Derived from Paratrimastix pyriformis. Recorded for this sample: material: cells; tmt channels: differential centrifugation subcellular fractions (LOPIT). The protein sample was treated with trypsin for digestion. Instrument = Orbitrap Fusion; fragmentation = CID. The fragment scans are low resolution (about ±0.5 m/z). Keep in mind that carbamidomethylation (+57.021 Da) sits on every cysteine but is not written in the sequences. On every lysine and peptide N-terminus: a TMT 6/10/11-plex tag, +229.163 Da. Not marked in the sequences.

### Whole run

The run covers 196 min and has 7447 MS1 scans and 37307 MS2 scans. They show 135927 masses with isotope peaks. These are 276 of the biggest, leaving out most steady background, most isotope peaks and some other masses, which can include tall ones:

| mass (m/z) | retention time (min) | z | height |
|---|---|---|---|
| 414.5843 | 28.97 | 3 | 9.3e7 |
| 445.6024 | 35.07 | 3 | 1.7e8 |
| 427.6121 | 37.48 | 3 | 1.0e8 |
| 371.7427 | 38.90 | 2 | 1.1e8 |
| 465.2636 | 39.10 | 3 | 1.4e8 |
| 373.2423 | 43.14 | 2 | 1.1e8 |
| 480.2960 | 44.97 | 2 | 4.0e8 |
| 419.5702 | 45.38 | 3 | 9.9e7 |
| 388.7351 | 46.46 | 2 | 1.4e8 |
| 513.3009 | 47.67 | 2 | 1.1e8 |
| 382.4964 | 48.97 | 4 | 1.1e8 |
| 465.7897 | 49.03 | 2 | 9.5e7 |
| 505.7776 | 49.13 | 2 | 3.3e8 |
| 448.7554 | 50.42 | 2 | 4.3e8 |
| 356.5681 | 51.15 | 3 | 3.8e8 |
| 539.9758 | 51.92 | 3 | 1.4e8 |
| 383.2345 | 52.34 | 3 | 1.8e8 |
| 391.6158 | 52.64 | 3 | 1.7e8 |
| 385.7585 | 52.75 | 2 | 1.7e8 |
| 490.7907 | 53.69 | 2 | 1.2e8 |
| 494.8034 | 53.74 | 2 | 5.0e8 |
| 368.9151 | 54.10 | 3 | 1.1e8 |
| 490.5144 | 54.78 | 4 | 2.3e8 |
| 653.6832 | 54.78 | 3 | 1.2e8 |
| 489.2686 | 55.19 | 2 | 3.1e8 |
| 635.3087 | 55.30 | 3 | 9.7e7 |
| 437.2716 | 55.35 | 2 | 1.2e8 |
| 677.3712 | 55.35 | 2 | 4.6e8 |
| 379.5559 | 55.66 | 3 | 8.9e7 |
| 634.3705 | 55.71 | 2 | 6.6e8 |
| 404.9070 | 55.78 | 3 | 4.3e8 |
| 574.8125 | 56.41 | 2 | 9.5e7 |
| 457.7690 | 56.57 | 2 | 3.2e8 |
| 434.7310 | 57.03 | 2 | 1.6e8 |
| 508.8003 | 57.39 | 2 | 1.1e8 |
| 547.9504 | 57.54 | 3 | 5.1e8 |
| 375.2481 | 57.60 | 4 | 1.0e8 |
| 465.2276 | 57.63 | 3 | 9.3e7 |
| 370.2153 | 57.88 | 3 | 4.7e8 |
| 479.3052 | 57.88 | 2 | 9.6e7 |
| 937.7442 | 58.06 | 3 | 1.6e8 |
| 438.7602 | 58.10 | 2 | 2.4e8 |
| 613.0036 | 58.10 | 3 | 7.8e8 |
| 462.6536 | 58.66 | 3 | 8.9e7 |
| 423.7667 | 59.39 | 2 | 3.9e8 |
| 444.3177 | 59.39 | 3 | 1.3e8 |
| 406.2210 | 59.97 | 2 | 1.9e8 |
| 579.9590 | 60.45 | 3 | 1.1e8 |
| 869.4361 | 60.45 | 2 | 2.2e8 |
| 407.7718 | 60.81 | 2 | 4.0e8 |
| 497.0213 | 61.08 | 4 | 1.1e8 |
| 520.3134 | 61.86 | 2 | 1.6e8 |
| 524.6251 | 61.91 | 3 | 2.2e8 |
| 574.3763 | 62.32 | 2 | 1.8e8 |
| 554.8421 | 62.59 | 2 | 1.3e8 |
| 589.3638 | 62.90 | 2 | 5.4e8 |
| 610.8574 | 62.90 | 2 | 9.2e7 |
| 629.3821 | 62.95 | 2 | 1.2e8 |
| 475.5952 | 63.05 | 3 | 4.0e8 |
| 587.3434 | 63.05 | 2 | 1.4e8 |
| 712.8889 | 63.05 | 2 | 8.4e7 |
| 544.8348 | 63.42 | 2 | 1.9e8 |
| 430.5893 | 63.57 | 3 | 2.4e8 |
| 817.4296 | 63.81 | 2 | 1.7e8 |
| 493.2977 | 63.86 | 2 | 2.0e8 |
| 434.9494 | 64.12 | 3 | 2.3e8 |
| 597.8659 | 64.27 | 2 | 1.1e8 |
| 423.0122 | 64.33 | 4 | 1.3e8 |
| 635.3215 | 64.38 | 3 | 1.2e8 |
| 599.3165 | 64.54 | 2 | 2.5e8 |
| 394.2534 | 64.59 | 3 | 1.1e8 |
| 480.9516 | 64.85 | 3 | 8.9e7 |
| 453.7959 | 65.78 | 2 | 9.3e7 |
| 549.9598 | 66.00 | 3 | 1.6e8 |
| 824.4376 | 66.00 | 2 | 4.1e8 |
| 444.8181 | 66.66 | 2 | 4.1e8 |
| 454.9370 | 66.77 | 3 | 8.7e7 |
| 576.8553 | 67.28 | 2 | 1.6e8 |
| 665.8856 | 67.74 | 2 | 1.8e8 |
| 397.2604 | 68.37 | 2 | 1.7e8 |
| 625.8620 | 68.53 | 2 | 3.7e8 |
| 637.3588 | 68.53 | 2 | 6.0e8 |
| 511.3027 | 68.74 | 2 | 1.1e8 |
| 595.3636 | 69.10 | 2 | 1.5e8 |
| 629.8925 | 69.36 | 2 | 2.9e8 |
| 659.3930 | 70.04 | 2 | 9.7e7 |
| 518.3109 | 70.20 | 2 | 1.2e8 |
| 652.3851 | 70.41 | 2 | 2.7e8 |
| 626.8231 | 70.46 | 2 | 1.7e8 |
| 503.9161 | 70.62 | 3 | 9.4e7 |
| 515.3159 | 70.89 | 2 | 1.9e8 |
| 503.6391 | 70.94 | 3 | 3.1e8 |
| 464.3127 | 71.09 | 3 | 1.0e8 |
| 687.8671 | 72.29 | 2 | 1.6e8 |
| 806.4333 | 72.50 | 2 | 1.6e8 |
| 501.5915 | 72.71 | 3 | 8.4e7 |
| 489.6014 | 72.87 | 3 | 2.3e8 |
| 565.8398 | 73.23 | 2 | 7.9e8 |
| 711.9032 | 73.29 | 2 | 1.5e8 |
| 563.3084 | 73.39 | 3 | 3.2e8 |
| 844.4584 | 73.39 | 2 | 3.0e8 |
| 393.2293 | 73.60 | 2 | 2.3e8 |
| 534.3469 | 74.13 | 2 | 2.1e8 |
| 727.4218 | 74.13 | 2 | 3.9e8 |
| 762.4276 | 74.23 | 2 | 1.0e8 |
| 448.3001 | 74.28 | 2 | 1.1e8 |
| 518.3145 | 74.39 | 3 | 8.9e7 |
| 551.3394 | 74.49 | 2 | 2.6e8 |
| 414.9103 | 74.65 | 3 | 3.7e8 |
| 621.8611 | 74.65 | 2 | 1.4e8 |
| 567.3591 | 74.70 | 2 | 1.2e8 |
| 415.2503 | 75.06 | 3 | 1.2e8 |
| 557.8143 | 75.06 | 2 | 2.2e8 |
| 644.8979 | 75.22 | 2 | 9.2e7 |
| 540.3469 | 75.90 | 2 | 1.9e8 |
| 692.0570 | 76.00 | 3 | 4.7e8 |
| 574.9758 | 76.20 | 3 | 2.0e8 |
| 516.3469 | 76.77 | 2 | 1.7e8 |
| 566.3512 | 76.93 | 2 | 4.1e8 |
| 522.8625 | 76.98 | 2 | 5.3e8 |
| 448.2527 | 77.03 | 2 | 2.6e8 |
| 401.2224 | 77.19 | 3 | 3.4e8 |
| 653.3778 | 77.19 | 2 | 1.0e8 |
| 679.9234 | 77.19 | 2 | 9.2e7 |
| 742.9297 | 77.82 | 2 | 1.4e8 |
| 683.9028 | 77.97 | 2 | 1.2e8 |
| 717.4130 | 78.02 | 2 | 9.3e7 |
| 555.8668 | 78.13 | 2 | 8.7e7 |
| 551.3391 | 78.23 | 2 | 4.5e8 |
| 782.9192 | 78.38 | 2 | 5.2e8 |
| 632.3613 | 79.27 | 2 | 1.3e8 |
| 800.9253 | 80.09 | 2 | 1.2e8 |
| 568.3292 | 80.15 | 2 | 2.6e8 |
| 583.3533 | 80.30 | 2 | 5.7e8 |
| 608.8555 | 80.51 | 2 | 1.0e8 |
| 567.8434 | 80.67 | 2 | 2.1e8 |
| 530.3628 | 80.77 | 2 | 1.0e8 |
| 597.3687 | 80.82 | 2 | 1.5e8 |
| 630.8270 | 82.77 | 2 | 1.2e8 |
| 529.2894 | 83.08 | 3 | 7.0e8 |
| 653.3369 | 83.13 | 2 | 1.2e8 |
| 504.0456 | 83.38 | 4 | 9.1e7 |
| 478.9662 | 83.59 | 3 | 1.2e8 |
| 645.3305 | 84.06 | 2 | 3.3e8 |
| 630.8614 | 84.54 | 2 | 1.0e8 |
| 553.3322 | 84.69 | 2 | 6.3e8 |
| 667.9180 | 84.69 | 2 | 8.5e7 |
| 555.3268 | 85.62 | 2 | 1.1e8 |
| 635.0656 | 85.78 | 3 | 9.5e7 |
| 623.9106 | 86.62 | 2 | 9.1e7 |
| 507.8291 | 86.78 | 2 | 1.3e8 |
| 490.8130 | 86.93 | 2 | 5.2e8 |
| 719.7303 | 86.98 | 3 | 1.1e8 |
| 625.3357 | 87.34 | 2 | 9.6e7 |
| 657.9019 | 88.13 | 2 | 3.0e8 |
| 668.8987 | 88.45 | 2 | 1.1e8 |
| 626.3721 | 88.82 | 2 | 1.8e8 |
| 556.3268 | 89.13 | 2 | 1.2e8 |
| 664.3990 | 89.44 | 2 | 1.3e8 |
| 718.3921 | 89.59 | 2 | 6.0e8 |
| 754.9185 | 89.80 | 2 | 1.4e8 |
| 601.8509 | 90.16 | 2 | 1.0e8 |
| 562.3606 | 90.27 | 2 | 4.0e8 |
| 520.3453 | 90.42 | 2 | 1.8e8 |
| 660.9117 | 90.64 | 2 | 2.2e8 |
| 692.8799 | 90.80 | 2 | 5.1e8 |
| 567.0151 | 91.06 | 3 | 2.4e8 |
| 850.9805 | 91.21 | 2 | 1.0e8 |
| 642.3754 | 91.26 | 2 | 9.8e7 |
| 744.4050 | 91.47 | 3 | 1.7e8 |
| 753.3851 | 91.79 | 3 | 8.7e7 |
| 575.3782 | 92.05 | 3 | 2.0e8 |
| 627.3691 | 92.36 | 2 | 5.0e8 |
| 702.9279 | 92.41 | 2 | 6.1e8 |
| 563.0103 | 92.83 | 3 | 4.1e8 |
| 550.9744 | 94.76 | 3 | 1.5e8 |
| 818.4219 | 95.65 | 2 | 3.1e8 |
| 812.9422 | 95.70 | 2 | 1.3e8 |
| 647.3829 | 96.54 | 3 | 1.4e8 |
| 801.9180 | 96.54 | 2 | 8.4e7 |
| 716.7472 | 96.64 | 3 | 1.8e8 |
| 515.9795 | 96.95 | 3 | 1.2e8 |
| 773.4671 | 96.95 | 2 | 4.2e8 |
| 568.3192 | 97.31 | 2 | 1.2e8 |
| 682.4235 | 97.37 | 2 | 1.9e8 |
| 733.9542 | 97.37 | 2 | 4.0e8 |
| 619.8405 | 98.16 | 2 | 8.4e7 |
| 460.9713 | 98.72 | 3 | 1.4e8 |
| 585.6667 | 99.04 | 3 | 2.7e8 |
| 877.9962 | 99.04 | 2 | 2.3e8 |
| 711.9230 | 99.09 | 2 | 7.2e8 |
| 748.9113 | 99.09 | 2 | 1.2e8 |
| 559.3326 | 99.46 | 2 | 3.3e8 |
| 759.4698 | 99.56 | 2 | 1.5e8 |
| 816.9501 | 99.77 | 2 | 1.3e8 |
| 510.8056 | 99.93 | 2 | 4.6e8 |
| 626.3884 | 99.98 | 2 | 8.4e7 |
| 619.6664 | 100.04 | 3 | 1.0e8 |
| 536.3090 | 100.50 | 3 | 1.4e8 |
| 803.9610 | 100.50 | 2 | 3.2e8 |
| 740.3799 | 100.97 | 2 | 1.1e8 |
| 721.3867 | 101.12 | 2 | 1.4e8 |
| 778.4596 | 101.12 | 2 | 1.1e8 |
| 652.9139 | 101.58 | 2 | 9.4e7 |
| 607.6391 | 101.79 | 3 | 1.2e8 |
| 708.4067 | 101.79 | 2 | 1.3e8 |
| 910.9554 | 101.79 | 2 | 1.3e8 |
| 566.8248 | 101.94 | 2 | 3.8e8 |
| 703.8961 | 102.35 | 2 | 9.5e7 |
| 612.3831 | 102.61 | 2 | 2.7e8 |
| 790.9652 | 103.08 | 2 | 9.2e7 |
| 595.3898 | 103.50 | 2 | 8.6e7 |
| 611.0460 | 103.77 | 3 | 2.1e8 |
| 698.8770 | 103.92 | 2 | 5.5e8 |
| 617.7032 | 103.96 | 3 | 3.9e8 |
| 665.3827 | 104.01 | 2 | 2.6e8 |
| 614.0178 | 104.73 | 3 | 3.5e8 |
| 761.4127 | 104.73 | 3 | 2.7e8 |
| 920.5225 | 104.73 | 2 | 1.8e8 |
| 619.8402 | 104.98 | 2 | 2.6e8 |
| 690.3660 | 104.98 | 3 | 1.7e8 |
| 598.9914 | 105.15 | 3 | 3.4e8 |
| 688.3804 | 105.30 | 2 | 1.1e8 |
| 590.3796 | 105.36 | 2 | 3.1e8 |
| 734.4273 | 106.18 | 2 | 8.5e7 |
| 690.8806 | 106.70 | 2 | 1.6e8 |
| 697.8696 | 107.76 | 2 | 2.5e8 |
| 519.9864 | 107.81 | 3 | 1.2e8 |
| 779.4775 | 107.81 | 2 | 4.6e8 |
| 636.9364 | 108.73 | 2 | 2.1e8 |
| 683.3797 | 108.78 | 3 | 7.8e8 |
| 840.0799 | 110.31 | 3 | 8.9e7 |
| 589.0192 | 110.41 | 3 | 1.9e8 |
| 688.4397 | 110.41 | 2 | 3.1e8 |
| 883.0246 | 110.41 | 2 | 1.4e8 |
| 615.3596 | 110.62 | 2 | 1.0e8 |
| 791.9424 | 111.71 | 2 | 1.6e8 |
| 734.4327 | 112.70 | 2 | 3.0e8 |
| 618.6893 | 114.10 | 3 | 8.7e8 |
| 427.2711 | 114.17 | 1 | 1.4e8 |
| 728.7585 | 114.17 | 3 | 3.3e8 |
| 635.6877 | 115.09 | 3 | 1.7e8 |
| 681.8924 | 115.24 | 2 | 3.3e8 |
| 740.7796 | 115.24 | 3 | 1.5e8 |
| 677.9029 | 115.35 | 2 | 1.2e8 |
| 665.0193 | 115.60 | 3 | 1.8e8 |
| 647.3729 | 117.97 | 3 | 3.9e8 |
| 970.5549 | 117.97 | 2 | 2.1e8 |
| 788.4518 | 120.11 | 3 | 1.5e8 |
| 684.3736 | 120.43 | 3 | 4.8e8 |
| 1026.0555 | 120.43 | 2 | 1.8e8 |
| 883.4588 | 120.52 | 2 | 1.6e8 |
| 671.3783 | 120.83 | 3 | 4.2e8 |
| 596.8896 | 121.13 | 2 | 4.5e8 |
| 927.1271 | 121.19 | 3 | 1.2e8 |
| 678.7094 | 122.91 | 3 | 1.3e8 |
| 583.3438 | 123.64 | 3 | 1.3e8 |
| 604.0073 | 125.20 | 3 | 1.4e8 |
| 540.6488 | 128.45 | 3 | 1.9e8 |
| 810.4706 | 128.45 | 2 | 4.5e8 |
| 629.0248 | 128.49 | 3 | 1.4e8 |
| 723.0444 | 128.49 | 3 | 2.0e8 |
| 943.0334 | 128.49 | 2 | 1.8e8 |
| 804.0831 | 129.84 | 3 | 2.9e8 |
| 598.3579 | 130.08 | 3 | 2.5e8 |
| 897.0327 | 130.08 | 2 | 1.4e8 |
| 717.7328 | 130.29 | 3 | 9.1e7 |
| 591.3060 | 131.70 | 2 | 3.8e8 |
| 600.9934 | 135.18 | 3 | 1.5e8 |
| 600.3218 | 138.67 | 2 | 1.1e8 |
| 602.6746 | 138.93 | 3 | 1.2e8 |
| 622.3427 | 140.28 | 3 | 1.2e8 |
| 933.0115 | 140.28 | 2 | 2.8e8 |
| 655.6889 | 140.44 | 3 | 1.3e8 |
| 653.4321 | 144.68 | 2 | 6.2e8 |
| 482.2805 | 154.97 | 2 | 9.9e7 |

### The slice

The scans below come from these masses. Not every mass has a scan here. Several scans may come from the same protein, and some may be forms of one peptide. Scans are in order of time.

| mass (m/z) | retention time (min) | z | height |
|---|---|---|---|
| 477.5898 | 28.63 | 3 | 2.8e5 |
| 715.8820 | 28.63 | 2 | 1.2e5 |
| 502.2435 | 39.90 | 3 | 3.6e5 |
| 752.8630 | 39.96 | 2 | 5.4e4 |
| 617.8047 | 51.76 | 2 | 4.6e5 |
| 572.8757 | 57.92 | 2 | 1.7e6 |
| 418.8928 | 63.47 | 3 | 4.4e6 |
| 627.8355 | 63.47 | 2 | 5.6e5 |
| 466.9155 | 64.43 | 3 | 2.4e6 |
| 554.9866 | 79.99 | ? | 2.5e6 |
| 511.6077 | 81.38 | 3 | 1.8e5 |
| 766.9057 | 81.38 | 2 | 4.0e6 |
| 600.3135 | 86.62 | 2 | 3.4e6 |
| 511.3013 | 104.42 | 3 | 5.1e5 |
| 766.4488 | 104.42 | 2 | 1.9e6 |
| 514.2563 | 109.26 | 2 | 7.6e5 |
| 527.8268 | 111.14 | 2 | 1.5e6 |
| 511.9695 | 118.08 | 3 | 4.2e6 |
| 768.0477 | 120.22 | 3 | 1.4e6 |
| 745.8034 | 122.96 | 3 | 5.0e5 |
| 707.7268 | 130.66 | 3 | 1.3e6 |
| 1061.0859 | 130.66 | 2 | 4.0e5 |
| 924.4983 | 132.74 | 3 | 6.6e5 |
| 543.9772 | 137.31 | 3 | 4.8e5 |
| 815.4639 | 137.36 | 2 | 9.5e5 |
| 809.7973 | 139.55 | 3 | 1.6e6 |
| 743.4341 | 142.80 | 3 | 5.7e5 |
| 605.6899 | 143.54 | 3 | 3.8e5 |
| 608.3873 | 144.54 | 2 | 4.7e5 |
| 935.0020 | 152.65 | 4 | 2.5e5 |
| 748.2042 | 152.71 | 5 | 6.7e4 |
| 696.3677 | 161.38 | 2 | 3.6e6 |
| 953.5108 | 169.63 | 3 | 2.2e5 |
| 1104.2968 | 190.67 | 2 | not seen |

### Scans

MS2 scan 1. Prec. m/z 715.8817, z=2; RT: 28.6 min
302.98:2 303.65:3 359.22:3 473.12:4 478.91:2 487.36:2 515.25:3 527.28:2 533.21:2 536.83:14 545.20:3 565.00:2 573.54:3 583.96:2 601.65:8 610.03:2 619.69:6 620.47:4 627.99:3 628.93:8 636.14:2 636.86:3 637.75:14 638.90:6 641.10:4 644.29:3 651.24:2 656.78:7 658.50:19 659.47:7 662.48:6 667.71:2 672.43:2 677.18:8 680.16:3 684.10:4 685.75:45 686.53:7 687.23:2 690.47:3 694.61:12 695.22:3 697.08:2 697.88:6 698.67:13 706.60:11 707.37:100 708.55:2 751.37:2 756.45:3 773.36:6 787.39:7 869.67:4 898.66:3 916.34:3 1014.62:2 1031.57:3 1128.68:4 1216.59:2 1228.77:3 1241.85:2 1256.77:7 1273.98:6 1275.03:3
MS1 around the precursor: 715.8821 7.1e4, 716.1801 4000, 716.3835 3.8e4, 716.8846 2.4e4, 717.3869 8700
Best match: EREEIQNQR [0.99]
Protein: Transmembrane protein (PAPYR_2455, A0ABQ8UPB5)
Interpreted peaks: 545.20 -> y4, 658.50 -> y5, 787.39 -> y6, 536.83 -> y8^2, 359.22 -> b1, 515.25 -> b2, 644.29 -> b3, 773.36 -> b4, 1014.62 -> b6, 1128.68 -> b7, 1256.77 -> b8, 756.45 -> b4-17, 487.36 -> a2, 707.37 -> p-18^2, 659.47 -> y5 iso1

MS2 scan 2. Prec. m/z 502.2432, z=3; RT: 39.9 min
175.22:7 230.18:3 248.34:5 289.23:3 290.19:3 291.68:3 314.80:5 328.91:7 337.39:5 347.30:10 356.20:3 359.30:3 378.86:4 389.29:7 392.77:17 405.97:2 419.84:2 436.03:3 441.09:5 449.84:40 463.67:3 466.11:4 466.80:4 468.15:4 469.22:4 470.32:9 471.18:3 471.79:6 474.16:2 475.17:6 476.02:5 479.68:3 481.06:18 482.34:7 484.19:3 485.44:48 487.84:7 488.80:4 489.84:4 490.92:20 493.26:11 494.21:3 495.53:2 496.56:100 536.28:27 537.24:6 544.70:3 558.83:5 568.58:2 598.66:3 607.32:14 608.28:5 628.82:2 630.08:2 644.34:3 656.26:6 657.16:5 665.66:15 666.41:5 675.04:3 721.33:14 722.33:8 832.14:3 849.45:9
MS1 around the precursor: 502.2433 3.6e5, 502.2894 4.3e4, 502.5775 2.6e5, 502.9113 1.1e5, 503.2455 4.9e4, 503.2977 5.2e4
Best match: EHCQNAFVDR [0.99]
Protein: Exosome complex exonuclease RRP44 (PAPYR_4419, A0ABQ8ULG3)
Interpreted peaks: 175.22 -> y1, 290.19 -> y2, 389.29 -> y3, 536.28 -> y4, 607.32 -> y5, 721.33 -> y6, 849.45 -> y7, 359.30 -> b1, 656.26 -> b3, 392.77 -> b4^2, 449.84 -> b5^2, 485.44 -> b6^2, 665.66 -> b9^2, 496.56 -> p-18^3, 537.24 -> y4 iso1, 722.33 -> y6 iso1

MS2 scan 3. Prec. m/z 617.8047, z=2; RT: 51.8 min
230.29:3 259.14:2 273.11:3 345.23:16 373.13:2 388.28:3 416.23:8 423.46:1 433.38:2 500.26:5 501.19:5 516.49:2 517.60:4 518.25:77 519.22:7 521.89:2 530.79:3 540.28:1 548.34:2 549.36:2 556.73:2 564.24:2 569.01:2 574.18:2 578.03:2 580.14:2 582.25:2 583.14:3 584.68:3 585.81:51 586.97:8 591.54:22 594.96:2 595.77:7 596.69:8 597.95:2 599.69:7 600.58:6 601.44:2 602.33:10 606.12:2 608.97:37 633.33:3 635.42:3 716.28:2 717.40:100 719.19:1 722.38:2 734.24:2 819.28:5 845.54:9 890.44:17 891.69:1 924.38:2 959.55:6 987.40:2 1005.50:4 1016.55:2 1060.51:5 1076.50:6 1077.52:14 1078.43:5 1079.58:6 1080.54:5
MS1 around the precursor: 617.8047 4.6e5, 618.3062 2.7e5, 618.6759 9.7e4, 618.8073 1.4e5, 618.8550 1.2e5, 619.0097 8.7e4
Best match: DAWDQNTR [0.99]
Protein: Radial spoke protein 11 (PAPYR_3325, A0ABQ8UMA9)
Interpreted peaks: 518.25 -> y4, 633.33 -> y5, 890.44 -> y7, 345.23 -> b1, 416.23 -> b2, 602.33 -> b3, 717.40 -> b4, 845.54 -> b5, 959.55 -> b6, 1060.51 -> b7, 259.14 -> y2-17, 500.26 -> y4-18, 388.28 -> a2, 608.97 -> p-18^2, 519.22 -> y4 iso1

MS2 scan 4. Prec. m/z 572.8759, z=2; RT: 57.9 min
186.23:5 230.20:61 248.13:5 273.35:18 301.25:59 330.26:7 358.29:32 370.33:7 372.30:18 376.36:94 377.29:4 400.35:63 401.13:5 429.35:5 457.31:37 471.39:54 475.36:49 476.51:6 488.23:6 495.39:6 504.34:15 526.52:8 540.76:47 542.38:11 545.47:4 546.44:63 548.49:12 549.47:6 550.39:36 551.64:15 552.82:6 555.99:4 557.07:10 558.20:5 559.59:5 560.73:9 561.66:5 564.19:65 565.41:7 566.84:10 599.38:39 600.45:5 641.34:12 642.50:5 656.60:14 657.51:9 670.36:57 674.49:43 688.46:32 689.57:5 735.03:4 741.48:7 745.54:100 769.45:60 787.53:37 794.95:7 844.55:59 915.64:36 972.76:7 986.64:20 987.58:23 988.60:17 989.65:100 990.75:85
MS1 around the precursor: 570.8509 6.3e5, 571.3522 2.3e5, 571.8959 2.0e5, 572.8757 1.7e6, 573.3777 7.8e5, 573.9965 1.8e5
Best match: AVAQAVK [0.99]
Protein: Exosome complex exonuclease RRP44 (PAPYR_4419, A0ABQ8ULG3)
Interpreted peaks: 376.36 -> y1, 475.36 -> y2, 546.44 -> y3, 674.49 -> y4, 745.54 -> y5, 844.55 -> y6, 301.25 -> b1, 400.35 -> b2, 471.39 -> b3, 599.38 -> b4, 670.36 -> b5, 769.45 -> b6, 358.29 -> y1-18, 457.31 -> y2-18, 273.35 -> a1, 372.30 -> a2, 741.48 -> a6, 564.19 -> p-18^2, 377.29 -> y1 iso1, 476.51 -> y2 iso1, 600.45 -> b4 iso1

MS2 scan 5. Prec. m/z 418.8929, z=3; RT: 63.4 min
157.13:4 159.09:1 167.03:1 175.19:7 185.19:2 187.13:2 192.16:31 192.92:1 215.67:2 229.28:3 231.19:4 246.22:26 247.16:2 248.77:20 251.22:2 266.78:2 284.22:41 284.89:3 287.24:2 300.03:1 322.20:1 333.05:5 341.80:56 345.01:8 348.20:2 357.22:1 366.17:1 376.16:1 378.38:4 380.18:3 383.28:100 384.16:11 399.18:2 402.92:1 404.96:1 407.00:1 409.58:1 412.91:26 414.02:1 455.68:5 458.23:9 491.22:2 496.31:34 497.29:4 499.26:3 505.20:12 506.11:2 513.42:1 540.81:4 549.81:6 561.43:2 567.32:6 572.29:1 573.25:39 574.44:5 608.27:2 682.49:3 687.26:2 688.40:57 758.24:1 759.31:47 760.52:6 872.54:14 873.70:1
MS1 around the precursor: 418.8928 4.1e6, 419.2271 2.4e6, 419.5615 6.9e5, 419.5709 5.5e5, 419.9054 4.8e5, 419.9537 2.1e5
Best match: DIDDALHAR [0.99]
Protein: Exosome complex exonuclease RRP44 (PAPYR_4419, A0ABQ8ULG3)
Interpreted peaks: 175.19 -> y1, 246.22 -> y2, 383.28 -> y3, 192.16 -> y3^2, 496.31 -> y4, 248.77 -> y4^2, 567.32 -> y5, 284.22 -> y5^2, 682.49 -> y6, 341.80 -> y6^2, 399.18 -> y7^2, 455.68 -> y8^2, 458.23 -> b2, 573.25 -> b3, 688.40 -> b4, 759.31 -> b5, 380.18 -> b5^2, 872.54 -> b6, 505.20 -> b7^2, 540.81 -> b8^2, 157.13 -> y1-18, 345.01 -> b4^2 or b1, 412.91 -> p-18^3, 384.16 -> y3 iso1, 497.29 -> y4 iso1, 574.44 -> b3 iso1, 873.70 -> b6 iso1

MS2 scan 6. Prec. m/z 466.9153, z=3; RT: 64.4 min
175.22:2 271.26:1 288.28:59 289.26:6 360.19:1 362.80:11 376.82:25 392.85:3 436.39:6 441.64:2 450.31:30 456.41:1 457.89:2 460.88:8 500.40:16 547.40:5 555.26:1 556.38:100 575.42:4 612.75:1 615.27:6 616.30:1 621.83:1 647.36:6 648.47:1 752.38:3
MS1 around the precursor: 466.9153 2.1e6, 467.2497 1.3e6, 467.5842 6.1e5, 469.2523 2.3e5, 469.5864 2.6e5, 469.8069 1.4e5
Best match: AAQDHFPDLR [0.99]
Protein: Radial spoke protein 11 (PAPYR_3325, A0ABQ8UMA9)
Interpreted peaks: 288.28 -> y2, 647.36 -> y5, 392.85 -> y6^2, 615.27 -> b4, 752.38 -> b5, 376.82 -> b5^2, 556.38 -> b8^2, 547.40 -> b8-18^2, 450.31 -> y7^2 or b6^2, 500.40 -> y4 or b3, 460.88 -> p-18^3, 616.30 -> b4 iso1, 648.47 -> y5 iso1

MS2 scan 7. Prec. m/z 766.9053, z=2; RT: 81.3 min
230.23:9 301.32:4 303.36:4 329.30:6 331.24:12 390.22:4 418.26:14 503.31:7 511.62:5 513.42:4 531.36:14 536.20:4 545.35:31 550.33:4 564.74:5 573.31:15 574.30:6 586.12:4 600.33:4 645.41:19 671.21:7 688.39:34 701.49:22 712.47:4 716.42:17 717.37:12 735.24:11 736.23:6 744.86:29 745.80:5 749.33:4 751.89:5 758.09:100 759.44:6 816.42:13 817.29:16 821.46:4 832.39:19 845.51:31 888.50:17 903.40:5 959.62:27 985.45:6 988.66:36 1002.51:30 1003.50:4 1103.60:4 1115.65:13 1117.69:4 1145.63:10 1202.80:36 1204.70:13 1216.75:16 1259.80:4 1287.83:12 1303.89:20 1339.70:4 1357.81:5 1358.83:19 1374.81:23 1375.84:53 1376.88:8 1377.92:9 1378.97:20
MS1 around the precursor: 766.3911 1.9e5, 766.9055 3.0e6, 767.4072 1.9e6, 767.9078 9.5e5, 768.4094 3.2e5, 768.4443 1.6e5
Best match: TSLNAENWAAAR [0.99]
Protein: Transmembrane protein (PAPYR_2455, A0ABQ8UPB5)
Interpreted peaks: 574.30 -> y5, 688.39 -> y6, 817.29 -> y7, 888.50 -> y8, 1002.51 -> y9, 1115.65 -> y10, 1202.80 -> y11, 331.24 -> b1, 418.26 -> b2, 531.36 -> b3, 645.41 -> b4, 716.42 -> b5, 845.51 -> b6, 959.62 -> b7, 1145.63 -> b8, 1216.75 -> b9, 1287.83 -> b10, 1358.83 -> b11, 985.45 -> y9-17, 513.42 -> b3-18, 303.36 -> a1, 390.22 -> a2, 503.31 -> a3, 1117.69 -> a8, 758.09 -> p-18^2, 1003.50 -> y9 iso1

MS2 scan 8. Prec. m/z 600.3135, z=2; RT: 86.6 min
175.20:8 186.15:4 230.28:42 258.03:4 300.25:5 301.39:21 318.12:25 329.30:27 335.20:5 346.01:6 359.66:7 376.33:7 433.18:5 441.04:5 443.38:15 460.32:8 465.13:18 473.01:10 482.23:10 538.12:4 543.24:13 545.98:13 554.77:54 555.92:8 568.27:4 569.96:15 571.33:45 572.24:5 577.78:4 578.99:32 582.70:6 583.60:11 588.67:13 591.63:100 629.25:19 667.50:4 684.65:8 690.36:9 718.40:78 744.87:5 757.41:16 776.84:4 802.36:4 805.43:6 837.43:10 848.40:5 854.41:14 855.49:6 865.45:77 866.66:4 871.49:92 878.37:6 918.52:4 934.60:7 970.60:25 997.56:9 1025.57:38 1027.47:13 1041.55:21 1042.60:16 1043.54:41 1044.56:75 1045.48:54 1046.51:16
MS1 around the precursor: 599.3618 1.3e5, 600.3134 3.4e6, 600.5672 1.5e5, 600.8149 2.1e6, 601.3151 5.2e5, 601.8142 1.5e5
Best match: VNQFFCR [0.99]
Protein: Exosome complex exonuclease RRP44 (PAPYR_4419, A0ABQ8ULG3)
Interpreted peaks: 175.20 -> y1, 335.20 -> y2, 482.23 -> y3, 629.25 -> y4, 757.41 -> y5, 871.49 -> y6, 329.30 -> b1, 443.38 -> b2, 571.33 -> b3, 718.40 -> b4, 865.45 -> b5, 1025.57 -> b6, 318.12 -> y2-17, 854.41 -> y6-17, 301.39 -> a1, 997.56 -> a6, 591.63 -> p-18^2, 572.24 -> b3 iso1, 855.49 -> y6-17 iso1

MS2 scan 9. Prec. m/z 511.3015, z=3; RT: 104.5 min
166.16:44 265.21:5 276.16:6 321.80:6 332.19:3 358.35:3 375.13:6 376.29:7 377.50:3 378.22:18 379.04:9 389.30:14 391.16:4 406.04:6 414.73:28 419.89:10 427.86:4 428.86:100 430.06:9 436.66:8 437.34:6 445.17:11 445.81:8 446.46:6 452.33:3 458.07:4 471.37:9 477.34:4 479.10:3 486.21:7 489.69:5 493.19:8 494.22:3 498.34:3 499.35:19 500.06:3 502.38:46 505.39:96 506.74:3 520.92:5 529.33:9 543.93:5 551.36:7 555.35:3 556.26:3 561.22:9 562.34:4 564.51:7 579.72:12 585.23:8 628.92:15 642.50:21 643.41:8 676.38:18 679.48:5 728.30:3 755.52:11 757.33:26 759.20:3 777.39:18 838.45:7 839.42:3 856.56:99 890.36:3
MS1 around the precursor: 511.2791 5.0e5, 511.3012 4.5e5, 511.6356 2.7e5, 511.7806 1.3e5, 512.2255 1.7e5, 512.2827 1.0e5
Best match: TVVLLTDDAVTR [0.99]
Protein: Exosome complex exonuclease RRP44 (PAPYR_4419, A0ABQ8ULG3)
Interpreted peaks: 276.16 -> y2, 375.13 -> y3, 561.22 -> y5, 676.38 -> y6, 777.39 -> y7, 389.30 -> y7^2, 890.36 -> y8, 445.81 -> y8^2, 502.38 -> y9^2, 166.16 -> b1^2, 529.33 -> b3, 642.50 -> b4, 755.52 -> b5, 378.22 -> b5^2, 856.56 -> b6, 428.86 -> b6^2, 579.72 -> b9^2, 628.92 -> b10^2, 679.48 -> b11^2, 419.89 -> b6-18^2, 505.39 -> p-18^3, 562.34 -> y5 iso1, 643.41 -> b4 iso1

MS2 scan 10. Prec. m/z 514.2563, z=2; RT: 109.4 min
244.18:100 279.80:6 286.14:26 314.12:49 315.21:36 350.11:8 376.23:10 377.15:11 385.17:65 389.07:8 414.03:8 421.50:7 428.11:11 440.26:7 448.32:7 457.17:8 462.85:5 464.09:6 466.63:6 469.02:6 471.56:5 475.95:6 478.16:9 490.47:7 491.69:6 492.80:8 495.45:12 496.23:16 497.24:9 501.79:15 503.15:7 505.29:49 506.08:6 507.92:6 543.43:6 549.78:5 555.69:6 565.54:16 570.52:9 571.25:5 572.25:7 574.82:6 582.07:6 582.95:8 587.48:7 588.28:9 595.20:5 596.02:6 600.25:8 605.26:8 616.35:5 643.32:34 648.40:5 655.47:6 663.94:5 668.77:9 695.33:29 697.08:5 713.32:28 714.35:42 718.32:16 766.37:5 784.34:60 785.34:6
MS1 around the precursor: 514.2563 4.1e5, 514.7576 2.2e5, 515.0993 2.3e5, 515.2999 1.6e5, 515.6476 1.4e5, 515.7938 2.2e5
Best match: no reliable match

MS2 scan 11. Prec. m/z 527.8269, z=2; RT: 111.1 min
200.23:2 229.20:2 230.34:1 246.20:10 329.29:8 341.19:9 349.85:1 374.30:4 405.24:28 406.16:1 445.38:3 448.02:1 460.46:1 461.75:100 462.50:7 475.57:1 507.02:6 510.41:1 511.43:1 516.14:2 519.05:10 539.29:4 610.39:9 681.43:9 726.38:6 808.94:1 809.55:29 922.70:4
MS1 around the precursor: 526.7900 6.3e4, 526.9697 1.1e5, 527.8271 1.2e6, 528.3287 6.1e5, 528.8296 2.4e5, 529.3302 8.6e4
Best match: VPLAAQLN [0.99]
Protein: Radial spoke protein 11 (PAPYR_3325, A0ABQ8UMA9)
Interpreted peaks: 246.20 -> y2, 374.30 -> y3, 445.38 -> y4, 516.14 -> y5, 726.38 -> y7, 329.29 -> b1, 539.29 -> b3, 610.39 -> b4, 681.43 -> b5, 809.55 -> b6, 922.70 -> b7, 519.05 -> p-18^2

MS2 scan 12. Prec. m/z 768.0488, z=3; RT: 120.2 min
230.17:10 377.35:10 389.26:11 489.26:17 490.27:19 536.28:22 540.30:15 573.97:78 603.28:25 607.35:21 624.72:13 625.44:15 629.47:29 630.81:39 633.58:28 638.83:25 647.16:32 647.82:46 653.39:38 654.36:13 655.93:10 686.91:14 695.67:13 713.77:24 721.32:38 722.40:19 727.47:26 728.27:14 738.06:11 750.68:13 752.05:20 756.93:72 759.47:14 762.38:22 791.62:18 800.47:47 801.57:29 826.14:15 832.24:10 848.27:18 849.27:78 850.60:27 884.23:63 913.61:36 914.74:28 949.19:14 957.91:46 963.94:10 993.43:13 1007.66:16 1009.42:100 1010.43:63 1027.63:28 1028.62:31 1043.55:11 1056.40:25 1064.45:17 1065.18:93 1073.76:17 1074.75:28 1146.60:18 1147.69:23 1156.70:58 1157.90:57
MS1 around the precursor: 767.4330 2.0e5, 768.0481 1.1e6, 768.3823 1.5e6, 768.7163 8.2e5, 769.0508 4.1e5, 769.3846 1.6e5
Relative to scan 2, this peptide measures about 797.42 Da heavier. Shared peaks include that scan's y3, y4, y5, y6 and y7. Shifted by that mass, divided by the ion's charge: that scan's b1 to 1156.70 (b7 here), b4^2 to 791.62 (b10^2 here), b5^2 to 848.27 (b11^2 here), b6^2 to 884.23 (b12^2 here), b9^2 to 1064.45 (b15^2 here).
Best match: FYIFLNEHCQNAFVDR [0.99]
Protein: Exosome complex exonuclease RRP44 (PAPYR_4419, A0ABQ8ULG3)
Interpreted peaks: 389.26 -> y3, 536.28 -> y4, 607.35 -> y5, 721.32 -> y6, 849.27 -> y7, 1009.42 -> y8, 1146.60 -> y9, 573.97 -> y9^2, 752.05 -> y12^2, 963.94 -> y15^2, 540.30 -> b2, 653.39 -> b3, 800.47 -> b4, 913.61 -> b5, 1027.63 -> b6, 1156.70 -> b7, 647.82 -> b8^2, 727.47 -> b9^2, 791.62 -> b10^2, 848.27 -> b11^2, 884.23 -> b12^2, 957.91 -> b13^2, 1064.45 -> b15^2, 629.47 -> y10-18^2, 625.44 -> a3, 762.38 -> p-18^3, 654.36 -> b3 iso1, 722.40 -> y6 iso1, 801.57 -> b4 iso1, 1010.43 -> y8 iso1

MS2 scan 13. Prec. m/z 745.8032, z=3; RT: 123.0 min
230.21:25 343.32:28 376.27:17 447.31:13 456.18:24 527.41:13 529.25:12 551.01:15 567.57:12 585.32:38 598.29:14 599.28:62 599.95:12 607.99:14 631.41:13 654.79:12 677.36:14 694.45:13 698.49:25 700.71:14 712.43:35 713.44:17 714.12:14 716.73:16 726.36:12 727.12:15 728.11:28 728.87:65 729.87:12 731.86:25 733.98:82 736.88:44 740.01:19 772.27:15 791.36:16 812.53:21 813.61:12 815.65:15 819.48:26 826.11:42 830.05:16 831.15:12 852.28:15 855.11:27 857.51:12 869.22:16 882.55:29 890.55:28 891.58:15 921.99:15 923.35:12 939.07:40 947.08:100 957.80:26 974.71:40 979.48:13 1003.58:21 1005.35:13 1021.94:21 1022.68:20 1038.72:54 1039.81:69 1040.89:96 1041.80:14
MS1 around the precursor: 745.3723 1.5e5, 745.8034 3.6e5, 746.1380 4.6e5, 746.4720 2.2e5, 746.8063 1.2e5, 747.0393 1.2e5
Best match: IIAAGANKPENLLLAIR [0.99]
Protein: Symplekin C-terminal domain-containing protein (PAPYR_1287, A0ABQ8UXK0)
Interpreted peaks: 585.32 -> y5, 812.53 -> y7, 1038.72 -> y9, 791.36 -> y12^2, 819.48 -> y13^2, 855.11 -> y14^2, 890.55 -> y15^2, 947.08 -> y16^2, 343.32 -> b1, 456.18 -> b2, 527.41 -> b3, 598.29 -> b4, 726.36 -> b6, 599.28 -> b8^2, 712.43 -> b10^2, 826.11 -> b12^2, 882.55 -> b13^2, 939.07 -> b14^2, 974.71 -> b15^2, 698.49 -> y6 or y10^2, 740.01 -> p-18^3, 813.61 -> y7 iso1

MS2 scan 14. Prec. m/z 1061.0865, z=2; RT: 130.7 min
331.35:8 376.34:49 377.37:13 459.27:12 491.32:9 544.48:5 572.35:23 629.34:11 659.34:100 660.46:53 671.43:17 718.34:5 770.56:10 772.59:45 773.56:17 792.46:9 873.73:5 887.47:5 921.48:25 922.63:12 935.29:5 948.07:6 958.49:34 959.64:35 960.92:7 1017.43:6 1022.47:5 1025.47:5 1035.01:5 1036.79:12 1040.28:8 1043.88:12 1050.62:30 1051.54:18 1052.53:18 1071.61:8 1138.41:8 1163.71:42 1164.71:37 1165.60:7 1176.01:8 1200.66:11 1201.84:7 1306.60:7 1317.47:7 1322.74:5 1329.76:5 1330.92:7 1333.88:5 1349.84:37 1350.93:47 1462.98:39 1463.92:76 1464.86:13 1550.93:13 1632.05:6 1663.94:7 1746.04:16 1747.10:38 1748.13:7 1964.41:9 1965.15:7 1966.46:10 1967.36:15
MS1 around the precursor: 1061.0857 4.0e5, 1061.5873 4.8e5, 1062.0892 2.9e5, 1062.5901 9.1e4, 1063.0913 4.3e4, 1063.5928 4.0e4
Best match: TQLGYEEIWLPADK [0.99]
Protein: UPF0528 protein (PAPYR_4569, A0ABQ8UP72)
Interpreted peaks: 376.34 -> y1, 491.32 -> y2, 659.34 -> y4, 772.59 -> y5, 958.49 -> y6, 1071.61 -> y7, 1200.66 -> y8, 1329.76 -> y9, 331.35 -> b1, 459.27 -> b2, 572.35 -> b3, 629.34 -> b4, 792.46 -> b5, 921.48 -> b6, 1050.62 -> b7, 1163.71 -> b8, 1349.84 -> b9, 1462.98 -> b10, 1746.04 -> b13, 377.37 -> y1 iso1, 660.46 -> y4 iso1, 773.56 -> y5 iso1, 922.63 -> b6 iso1, 1051.54 -> b7 iso1, 1164.71 -> b8 iso1, 1201.84 -> y8 iso1

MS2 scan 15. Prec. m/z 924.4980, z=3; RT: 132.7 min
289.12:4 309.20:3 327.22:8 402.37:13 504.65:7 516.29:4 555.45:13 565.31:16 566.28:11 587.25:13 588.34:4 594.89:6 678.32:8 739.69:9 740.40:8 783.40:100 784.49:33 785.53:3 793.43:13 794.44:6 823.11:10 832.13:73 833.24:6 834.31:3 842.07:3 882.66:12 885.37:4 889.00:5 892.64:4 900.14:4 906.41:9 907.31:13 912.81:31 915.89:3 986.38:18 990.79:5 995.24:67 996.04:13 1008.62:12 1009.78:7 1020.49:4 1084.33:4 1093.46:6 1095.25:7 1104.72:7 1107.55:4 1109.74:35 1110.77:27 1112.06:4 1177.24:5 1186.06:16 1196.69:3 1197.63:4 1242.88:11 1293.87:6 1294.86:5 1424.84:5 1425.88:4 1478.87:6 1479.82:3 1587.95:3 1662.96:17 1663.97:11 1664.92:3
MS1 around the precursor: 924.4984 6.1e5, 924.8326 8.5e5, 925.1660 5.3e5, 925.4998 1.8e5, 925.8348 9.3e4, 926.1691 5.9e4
Best match: NATAPVPGATPSPTSSSLLDLYINR [0.99]
Protein: Tetratricopeptide repeat protein 5 (PAPYR_3771, A0ABQ8URR5)
Interpreted peaks: 289.12 -> y2, 402.37 -> y3, 565.31 -> y4, 678.32 -> y5, 793.43 -> y6, 906.41 -> y7, 1478.87 -> y13, 739.69 -> y13^2, 1662.96 -> y15, 832.13 -> y15^2, 882.66 -> y16^2, 995.24 -> y19^2, 516.29 -> b3, 587.25 -> b4, 1008.62 -> b9, 1109.74 -> b10, 555.45 -> b10^2, 1293.87 -> b12, 1186.06 -> b22^2, 823.11 -> y15-18^2, 1095.25 -> b21-18^2, 783.40 -> b6 or y14^2, 986.38 -> y19-18^2 or y19-17^2, 588.34 -> b4 iso1, 794.44 -> y6 iso1, 1009.78 -> b9 iso1, 1110.77 -> b10 iso1, 1294.86 -> b12 iso1, 1479.82 -> y13 iso1, 1663.97 -> y15 iso1

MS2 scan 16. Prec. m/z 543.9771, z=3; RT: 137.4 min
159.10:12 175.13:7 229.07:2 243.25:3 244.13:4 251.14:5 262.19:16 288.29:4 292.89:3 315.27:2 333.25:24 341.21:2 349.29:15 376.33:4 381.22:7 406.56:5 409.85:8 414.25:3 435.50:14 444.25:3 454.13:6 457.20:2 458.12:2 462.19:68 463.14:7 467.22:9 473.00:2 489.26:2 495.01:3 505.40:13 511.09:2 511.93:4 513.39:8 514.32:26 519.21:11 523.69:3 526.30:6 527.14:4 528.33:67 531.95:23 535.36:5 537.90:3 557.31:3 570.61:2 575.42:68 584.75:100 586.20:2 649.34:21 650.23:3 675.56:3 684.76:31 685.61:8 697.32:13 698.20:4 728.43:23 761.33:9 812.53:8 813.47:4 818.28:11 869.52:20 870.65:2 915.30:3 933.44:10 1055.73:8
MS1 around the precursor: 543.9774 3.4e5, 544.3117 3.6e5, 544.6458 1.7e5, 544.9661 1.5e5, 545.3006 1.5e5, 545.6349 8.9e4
Best match: AIVAIDGWLEASR [0.99]
Protein: Exosome complex exonuclease RRP44 (PAPYR_4419, A0ABQ8ULG3)
Interpreted peaks: 175.13 -> y1, 262.19 -> y2, 333.25 -> y3, 462.19 -> y4, 575.42 -> y5, 761.33 -> y6, 381.22 -> y6^2, 818.28 -> y7, 409.85 -> y7^2, 933.44 -> y8, 467.22 -> y8^2, 523.69 -> y9^2, 414.25 -> b2, 513.39 -> b3, 697.32 -> b5, 349.29 -> b5^2, 812.53 -> b6, 869.52 -> b7, 435.50 -> b7^2, 1055.73 -> b8, 528.33 -> b8^2, 584.75 -> b9^2, 649.34 -> b10^2, 684.76 -> b11^2, 728.43 -> b12^2, 244.13 -> y2-18, 315.27 -> y3-18, 444.25 -> y4-18, 557.31 -> y5-18, 159.10 -> W immonium, 463.14 -> y4 iso1, 698.20 -> b5 iso1, 813.47 -> b6 iso1, 870.65 -> b7 iso1

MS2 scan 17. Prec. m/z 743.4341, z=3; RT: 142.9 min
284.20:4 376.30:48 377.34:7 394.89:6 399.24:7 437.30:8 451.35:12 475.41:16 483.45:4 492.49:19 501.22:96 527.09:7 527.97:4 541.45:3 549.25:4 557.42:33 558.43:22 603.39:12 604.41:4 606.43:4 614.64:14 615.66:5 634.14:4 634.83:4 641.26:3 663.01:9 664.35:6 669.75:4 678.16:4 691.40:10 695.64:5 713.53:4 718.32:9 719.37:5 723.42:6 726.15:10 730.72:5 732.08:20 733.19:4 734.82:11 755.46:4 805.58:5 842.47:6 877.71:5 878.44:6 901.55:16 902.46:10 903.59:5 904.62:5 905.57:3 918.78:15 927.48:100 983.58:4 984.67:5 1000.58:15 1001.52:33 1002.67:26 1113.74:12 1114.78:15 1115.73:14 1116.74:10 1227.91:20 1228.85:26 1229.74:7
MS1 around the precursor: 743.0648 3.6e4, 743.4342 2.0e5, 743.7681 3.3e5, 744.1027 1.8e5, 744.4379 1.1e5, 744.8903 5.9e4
Best match: LYQGPIVLNPWDQVK [0.99]
Protein: Alpha-S2-casein (CSN1S2, P02663, Bos taurus), a common contaminant
Interpreted peaks: 376.30 -> y1, 475.41 -> y2, 603.39 -> y3, 718.32 -> y4, 1001.52 -> y6, 1228.85 -> y8, 664.35 -> y9^2, 691.40 -> b4, 901.55 -> b6, 451.35 -> b6^2, 1000.58 -> b7, 1113.74 -> b8, 557.42 -> b8^2, 614.64 -> b9^2, 663.01 -> b10^2, 877.71 -> b13^2, 927.48 -> b14^2, 501.22 -> b7^2 or y6^2, 377.34 -> y1 iso1, 604.41 -> y3 iso1, 719.37 -> y4 iso1, 902.46 -> b6 iso1, 1002.67 -> y6 iso1, 1229.74 -> y8 iso1

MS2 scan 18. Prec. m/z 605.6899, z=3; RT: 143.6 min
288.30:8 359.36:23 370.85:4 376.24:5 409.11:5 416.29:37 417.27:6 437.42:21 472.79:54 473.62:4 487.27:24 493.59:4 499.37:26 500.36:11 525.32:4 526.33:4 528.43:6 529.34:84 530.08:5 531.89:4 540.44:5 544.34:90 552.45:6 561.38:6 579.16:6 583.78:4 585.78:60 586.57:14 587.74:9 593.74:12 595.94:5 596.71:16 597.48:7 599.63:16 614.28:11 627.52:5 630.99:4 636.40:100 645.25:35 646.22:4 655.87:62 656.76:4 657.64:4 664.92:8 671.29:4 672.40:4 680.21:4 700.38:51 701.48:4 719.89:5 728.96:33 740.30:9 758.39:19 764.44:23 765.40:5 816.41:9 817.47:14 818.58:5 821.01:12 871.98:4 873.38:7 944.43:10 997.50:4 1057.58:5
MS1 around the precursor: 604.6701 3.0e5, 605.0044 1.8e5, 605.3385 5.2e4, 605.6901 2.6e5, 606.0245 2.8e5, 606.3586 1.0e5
Best match: ATGATLEALLTGAGALR [0.99]
Protein: F-box domain-containing protein (PAPYR_3665, A0ABQ8UP95)
Interpreted peaks: 288.30 -> y2, 359.36 -> y3, 416.29 -> y4, 487.27 -> y5, 544.34 -> y6, 645.25 -> y7, 758.39 -> y8, 873.38 -> b7, 437.42 -> b7^2, 944.43 -> b8, 472.79 -> b8^2, 1057.58 -> b9, 529.34 -> b9^2, 585.78 -> b10^2, 636.40 -> b11^2, 664.92 -> b12^2, 700.38 -> b13^2, 728.96 -> b14^2, 764.44 -> b15^2, 821.01 -> b16^2, 526.33 -> y6-18, 655.87 -> b12-18^2, 599.63 -> p-18^3, 417.27 -> y4 iso1, 646.22 -> y7 iso1

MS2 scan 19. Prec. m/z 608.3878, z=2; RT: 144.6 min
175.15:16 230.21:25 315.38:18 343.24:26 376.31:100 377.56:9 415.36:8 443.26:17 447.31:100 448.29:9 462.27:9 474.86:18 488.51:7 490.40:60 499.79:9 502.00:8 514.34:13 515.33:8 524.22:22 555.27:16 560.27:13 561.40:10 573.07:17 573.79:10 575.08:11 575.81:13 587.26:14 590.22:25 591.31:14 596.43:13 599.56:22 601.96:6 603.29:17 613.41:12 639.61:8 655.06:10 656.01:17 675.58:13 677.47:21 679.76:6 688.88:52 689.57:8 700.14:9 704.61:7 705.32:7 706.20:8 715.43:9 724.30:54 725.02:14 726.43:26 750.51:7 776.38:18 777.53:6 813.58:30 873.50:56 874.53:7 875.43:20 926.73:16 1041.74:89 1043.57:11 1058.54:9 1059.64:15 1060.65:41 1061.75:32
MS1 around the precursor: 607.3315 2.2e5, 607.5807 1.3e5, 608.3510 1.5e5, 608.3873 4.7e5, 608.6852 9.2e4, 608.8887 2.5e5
Best match: LFLPLLDR [0.95]
Protein: DNA ligase (PAPYR_7037, A0ABQ8UDT4)
Interpreted peaks: 175.15 -> y1, 613.41 -> y5, 726.43 -> y6, 873.50 -> y7, 343.24 -> b1, 490.40 -> b2, 603.29 -> b3, 813.58 -> b5, 926.73 -> b6, 1041.74 -> b7, 462.27 -> a2, 599.56 -> p-18^2, 874.53 -> y7 iso1

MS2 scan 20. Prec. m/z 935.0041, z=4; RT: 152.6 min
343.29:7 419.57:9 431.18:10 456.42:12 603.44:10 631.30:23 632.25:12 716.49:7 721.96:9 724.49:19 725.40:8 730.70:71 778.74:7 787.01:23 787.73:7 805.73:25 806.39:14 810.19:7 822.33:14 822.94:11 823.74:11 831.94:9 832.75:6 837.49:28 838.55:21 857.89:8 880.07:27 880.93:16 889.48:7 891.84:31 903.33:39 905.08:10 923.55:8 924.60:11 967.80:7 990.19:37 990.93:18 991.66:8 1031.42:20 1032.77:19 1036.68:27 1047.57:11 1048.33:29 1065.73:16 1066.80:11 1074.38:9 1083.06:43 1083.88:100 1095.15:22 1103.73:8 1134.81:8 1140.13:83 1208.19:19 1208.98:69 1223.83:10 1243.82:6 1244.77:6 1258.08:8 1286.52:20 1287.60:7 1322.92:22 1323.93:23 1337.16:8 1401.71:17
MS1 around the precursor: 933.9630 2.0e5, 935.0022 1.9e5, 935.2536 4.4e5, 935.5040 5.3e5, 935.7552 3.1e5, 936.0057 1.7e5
Best match: ILPNGLVETGVHIADVAYFVRPDTAIDAEAANR [0.99]
Protein: Exosome complex exonuclease RRP44 (PAPYR_4419, A0ABQ8ULG3)
Interpreted peaks: 431.18 -> y4, 631.30 -> y6, 1031.42 -> y10, 905.08 -> y16^2, 990.19 -> y18^2, 1083.06 -> y20^2, 1208.19 -> y22^2, 805.73 -> y22^3, 1258.08 -> y23^2, 857.89 -> y24^3, 1337.16 -> y25^2, 891.84 -> y25^3, 967.80 -> y27^3, 343.29 -> b1, 456.42 -> b2, 724.49 -> b5, 837.49 -> b6, 1065.73 -> b8, 1223.83 -> b10, 1322.92 -> b11, 730.70 -> b12^2, 787.01 -> b13^2, 880.07 -> b15^2, 1047.57 -> y19^2 or b8-18, 632.25 -> y6 iso1, 725.40 -> b5 iso1, 1066.80 -> b8 iso1, 1323.93 -> b11 iso1

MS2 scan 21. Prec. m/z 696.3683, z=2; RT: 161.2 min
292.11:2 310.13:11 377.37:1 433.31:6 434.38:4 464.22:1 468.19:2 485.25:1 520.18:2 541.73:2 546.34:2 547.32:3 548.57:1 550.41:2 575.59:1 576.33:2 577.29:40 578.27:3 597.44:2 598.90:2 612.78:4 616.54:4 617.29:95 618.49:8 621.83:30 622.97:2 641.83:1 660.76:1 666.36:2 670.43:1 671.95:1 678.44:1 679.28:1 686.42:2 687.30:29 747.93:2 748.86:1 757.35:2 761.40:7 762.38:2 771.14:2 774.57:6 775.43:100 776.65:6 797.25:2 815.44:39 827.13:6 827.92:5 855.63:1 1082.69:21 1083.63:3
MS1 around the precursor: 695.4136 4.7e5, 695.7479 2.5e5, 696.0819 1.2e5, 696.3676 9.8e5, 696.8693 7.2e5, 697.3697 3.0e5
Best match: no confident match

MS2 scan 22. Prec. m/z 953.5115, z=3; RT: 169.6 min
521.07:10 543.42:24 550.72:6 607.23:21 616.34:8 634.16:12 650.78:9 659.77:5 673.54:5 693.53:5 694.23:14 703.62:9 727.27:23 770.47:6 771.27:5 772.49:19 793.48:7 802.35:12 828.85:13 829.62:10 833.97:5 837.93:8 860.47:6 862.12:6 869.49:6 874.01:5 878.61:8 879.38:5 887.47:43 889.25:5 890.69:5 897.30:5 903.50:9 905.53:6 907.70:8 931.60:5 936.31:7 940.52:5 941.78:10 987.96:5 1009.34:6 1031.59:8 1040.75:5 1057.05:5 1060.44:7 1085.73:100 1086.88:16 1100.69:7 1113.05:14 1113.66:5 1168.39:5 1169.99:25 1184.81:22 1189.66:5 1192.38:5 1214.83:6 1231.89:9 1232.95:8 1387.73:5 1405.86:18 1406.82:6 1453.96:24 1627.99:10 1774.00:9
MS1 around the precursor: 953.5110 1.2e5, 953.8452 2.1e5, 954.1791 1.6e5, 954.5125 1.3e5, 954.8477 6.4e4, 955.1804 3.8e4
Best match: LGCIVMQSISSPTAVPQLLLCADR [0.99]
Protein: Tetratricopeptide repeat protein 5 (PAPYR_3771, A0ABQ8URR5)
Interpreted peaks: 634.16 -> y5, 860.47 -> y7, 1085.73 -> y9, 1184.81 -> y10, 1453.96 -> y13, 727.27 -> y13^2, 1627.99 -> y15, 673.54 -> b4, 772.49 -> b5, 903.50 -> b6, 1031.59 -> b7, 1231.89 -> b9, 1405.86 -> b11, 703.62 -> b11^2, 802.35 -> b13^2, 837.93 -> b14^2, 1774.00 -> b15, 887.47 -> b15^2, 936.31 -> b16^2, 1113.05 -> b19^2, 1169.99 -> b20^2, 862.12 -> y16-18^2, 1100.69 -> b8-18, 1214.83 -> b9-17, 793.48 -> b13-18^2, 878.61 -> b15-18^2, 543.42 -> y9^2 or b3-17, 616.34 -> y5-18 or b9^2, 1086.88 -> y9 iso1, 1232.95 -> b9 iso1, 1406.82 -> b11 iso1

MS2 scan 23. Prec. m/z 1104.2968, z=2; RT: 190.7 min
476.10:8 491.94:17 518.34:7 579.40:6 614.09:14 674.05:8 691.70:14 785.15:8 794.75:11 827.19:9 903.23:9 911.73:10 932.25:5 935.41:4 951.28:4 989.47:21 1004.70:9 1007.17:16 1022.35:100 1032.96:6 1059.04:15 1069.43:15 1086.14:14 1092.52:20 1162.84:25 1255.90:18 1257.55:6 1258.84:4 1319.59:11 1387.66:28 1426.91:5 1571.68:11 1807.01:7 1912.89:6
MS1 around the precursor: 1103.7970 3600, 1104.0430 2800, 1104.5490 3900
Best match: no reliable match

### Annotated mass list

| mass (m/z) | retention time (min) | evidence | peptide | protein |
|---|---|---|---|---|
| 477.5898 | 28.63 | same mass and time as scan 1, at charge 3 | EREEIQNQR | Transmembrane protein (A0ABQ8UPB5) |
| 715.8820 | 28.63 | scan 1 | EREEIQNQR | Transmembrane protein (A0ABQ8UPB5) |
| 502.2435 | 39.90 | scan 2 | EHCQNAFVDR | Exosome complex exonuclease RRP44 (A0ABQ8ULG3) |
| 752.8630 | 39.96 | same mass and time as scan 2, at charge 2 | EHCQNAFVDR | Exosome complex exonuclease RRP44 (A0ABQ8ULG3) |
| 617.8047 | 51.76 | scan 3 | DAWDQNTR | Radial spoke protein 11 (A0ABQ8UMA9) |
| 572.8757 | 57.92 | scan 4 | AVAQAVK | Exosome complex exonuclease RRP44 (A0ABQ8ULG3) |
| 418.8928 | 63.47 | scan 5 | DIDDALHAR | Exosome complex exonuclease RRP44 (A0ABQ8ULG3) |
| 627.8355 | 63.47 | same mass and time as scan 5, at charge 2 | DIDDALHAR | Exosome complex exonuclease RRP44 (A0ABQ8ULG3) |
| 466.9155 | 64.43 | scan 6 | AAQDHFPDLR | Radial spoke protein 11 (A0ABQ8UMA9) |
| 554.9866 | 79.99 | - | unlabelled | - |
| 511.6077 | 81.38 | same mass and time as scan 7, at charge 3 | TSLNAENWAAAR | Transmembrane protein (A0ABQ8UPB5) |
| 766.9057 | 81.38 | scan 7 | TSLNAENWAAAR | Transmembrane protein (A0ABQ8UPB5) |
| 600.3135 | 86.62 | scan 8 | VNQFFCR | Exosome complex exonuclease RRP44 (A0ABQ8ULG3) |
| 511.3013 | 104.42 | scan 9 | TVVLLTDDAVTR | Exosome complex exonuclease RRP44 (A0ABQ8ULG3) |
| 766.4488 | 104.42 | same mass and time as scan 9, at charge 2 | TVVLLTDDAVTR | Exosome complex exonuclease RRP44 (A0ABQ8ULG3) |
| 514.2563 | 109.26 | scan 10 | unlabelled | - |
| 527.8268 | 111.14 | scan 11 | VPLAAQLN | Radial spoke protein 11 (A0ABQ8UMA9) |
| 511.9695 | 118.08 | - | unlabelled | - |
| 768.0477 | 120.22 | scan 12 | FYIFLNEHCQNAFVDR | Exosome complex exonuclease RRP44 (A0ABQ8ULG3) |
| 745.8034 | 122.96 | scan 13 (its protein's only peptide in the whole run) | IIAAGANKPENLLLAIR | Symplekin C-terminal domain-containing protein (A0ABQ8UXK0) (rests on one peptide) |
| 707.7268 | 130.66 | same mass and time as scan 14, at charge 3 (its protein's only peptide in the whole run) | TQLGYEEIWLPADK | UPF0528 protein (A0ABQ8UP72) (rests on one peptide) |
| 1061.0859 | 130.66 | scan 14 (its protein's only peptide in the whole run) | TQLGYEEIWLPADK | UPF0528 protein (A0ABQ8UP72) (rests on one peptide) |
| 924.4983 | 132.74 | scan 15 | NATAPVPGATPSPTSSSLLDLYINR | Tetratricopeptide repeat protein 5 (A0ABQ8URR5) |
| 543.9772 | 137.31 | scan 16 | AIVAIDGWLEASR | Exosome complex exonuclease RRP44 (A0ABQ8ULG3) |
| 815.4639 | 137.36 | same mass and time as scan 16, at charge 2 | AIVAIDGWLEASR | Exosome complex exonuclease RRP44 (A0ABQ8ULG3) |
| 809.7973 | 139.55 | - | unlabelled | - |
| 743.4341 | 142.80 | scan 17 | LYQGPIVLNPWDQVK | CSN1S2 of Bos taurus, a contaminant |
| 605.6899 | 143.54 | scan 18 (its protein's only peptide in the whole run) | ATGATLEALLTGAGALR | F-box domain-containing protein (A0ABQ8UP95) (rests on one peptide) |
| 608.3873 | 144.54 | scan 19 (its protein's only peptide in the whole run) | LFLPLLDR | DNA ligase (A0ABQ8UDT4) (rests on one peptide) |
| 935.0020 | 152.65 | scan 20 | ILPNGLVETGVHIADVAYFVRPDTAIDAEAANR | Exosome complex exonuclease RRP44 (A0ABQ8ULG3) |
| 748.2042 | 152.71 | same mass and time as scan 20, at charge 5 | ILPNGLVETGVHIADVAYFVRPDTAIDAEAANR | Exosome complex exonuclease RRP44 (A0ABQ8ULG3) |
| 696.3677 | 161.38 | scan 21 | unlabelled | - |
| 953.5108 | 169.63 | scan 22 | LGCIVMQSISSPTAVPQLLLCADR | Tetratricopeptide repeat protein 5 (A0ABQ8URR5) |
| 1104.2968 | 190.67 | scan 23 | unlabelled | - |

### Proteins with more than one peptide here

- Scans 1 and 7: 2 peptides of Transmembrane protein (PAPYR_2455, A0ABQ8UPB5). These scans cover residues 203-211 and 272-283 of its 352 residues.
- Scans 2, 4, 5, 8, 9, 12, 16 and 20: 8 peptides of Exosome complex exonuclease RRP44 (PAPYR_4419, A0ABQ8ULG3). These scans cover residues 4-10, 118-133, 182-193, 490-502, 585-626 and 1096-1102 of its 1204 residues.
- Scans 3, 6 and 11: 3 peptides of Radial spoke protein 11 (PAPYR_3325, A0ABQ8UMA9). These scans cover residues 20-27, 82-91 and 222-229 of its 229 residues.
- Scans 15 and 22: 2 peptides of Tetratricopeptide repeat protein 5 (PAPYR_3771, A0ABQ8URR5). These scans cover residues 190-214 and 301-324 of its 398 residues.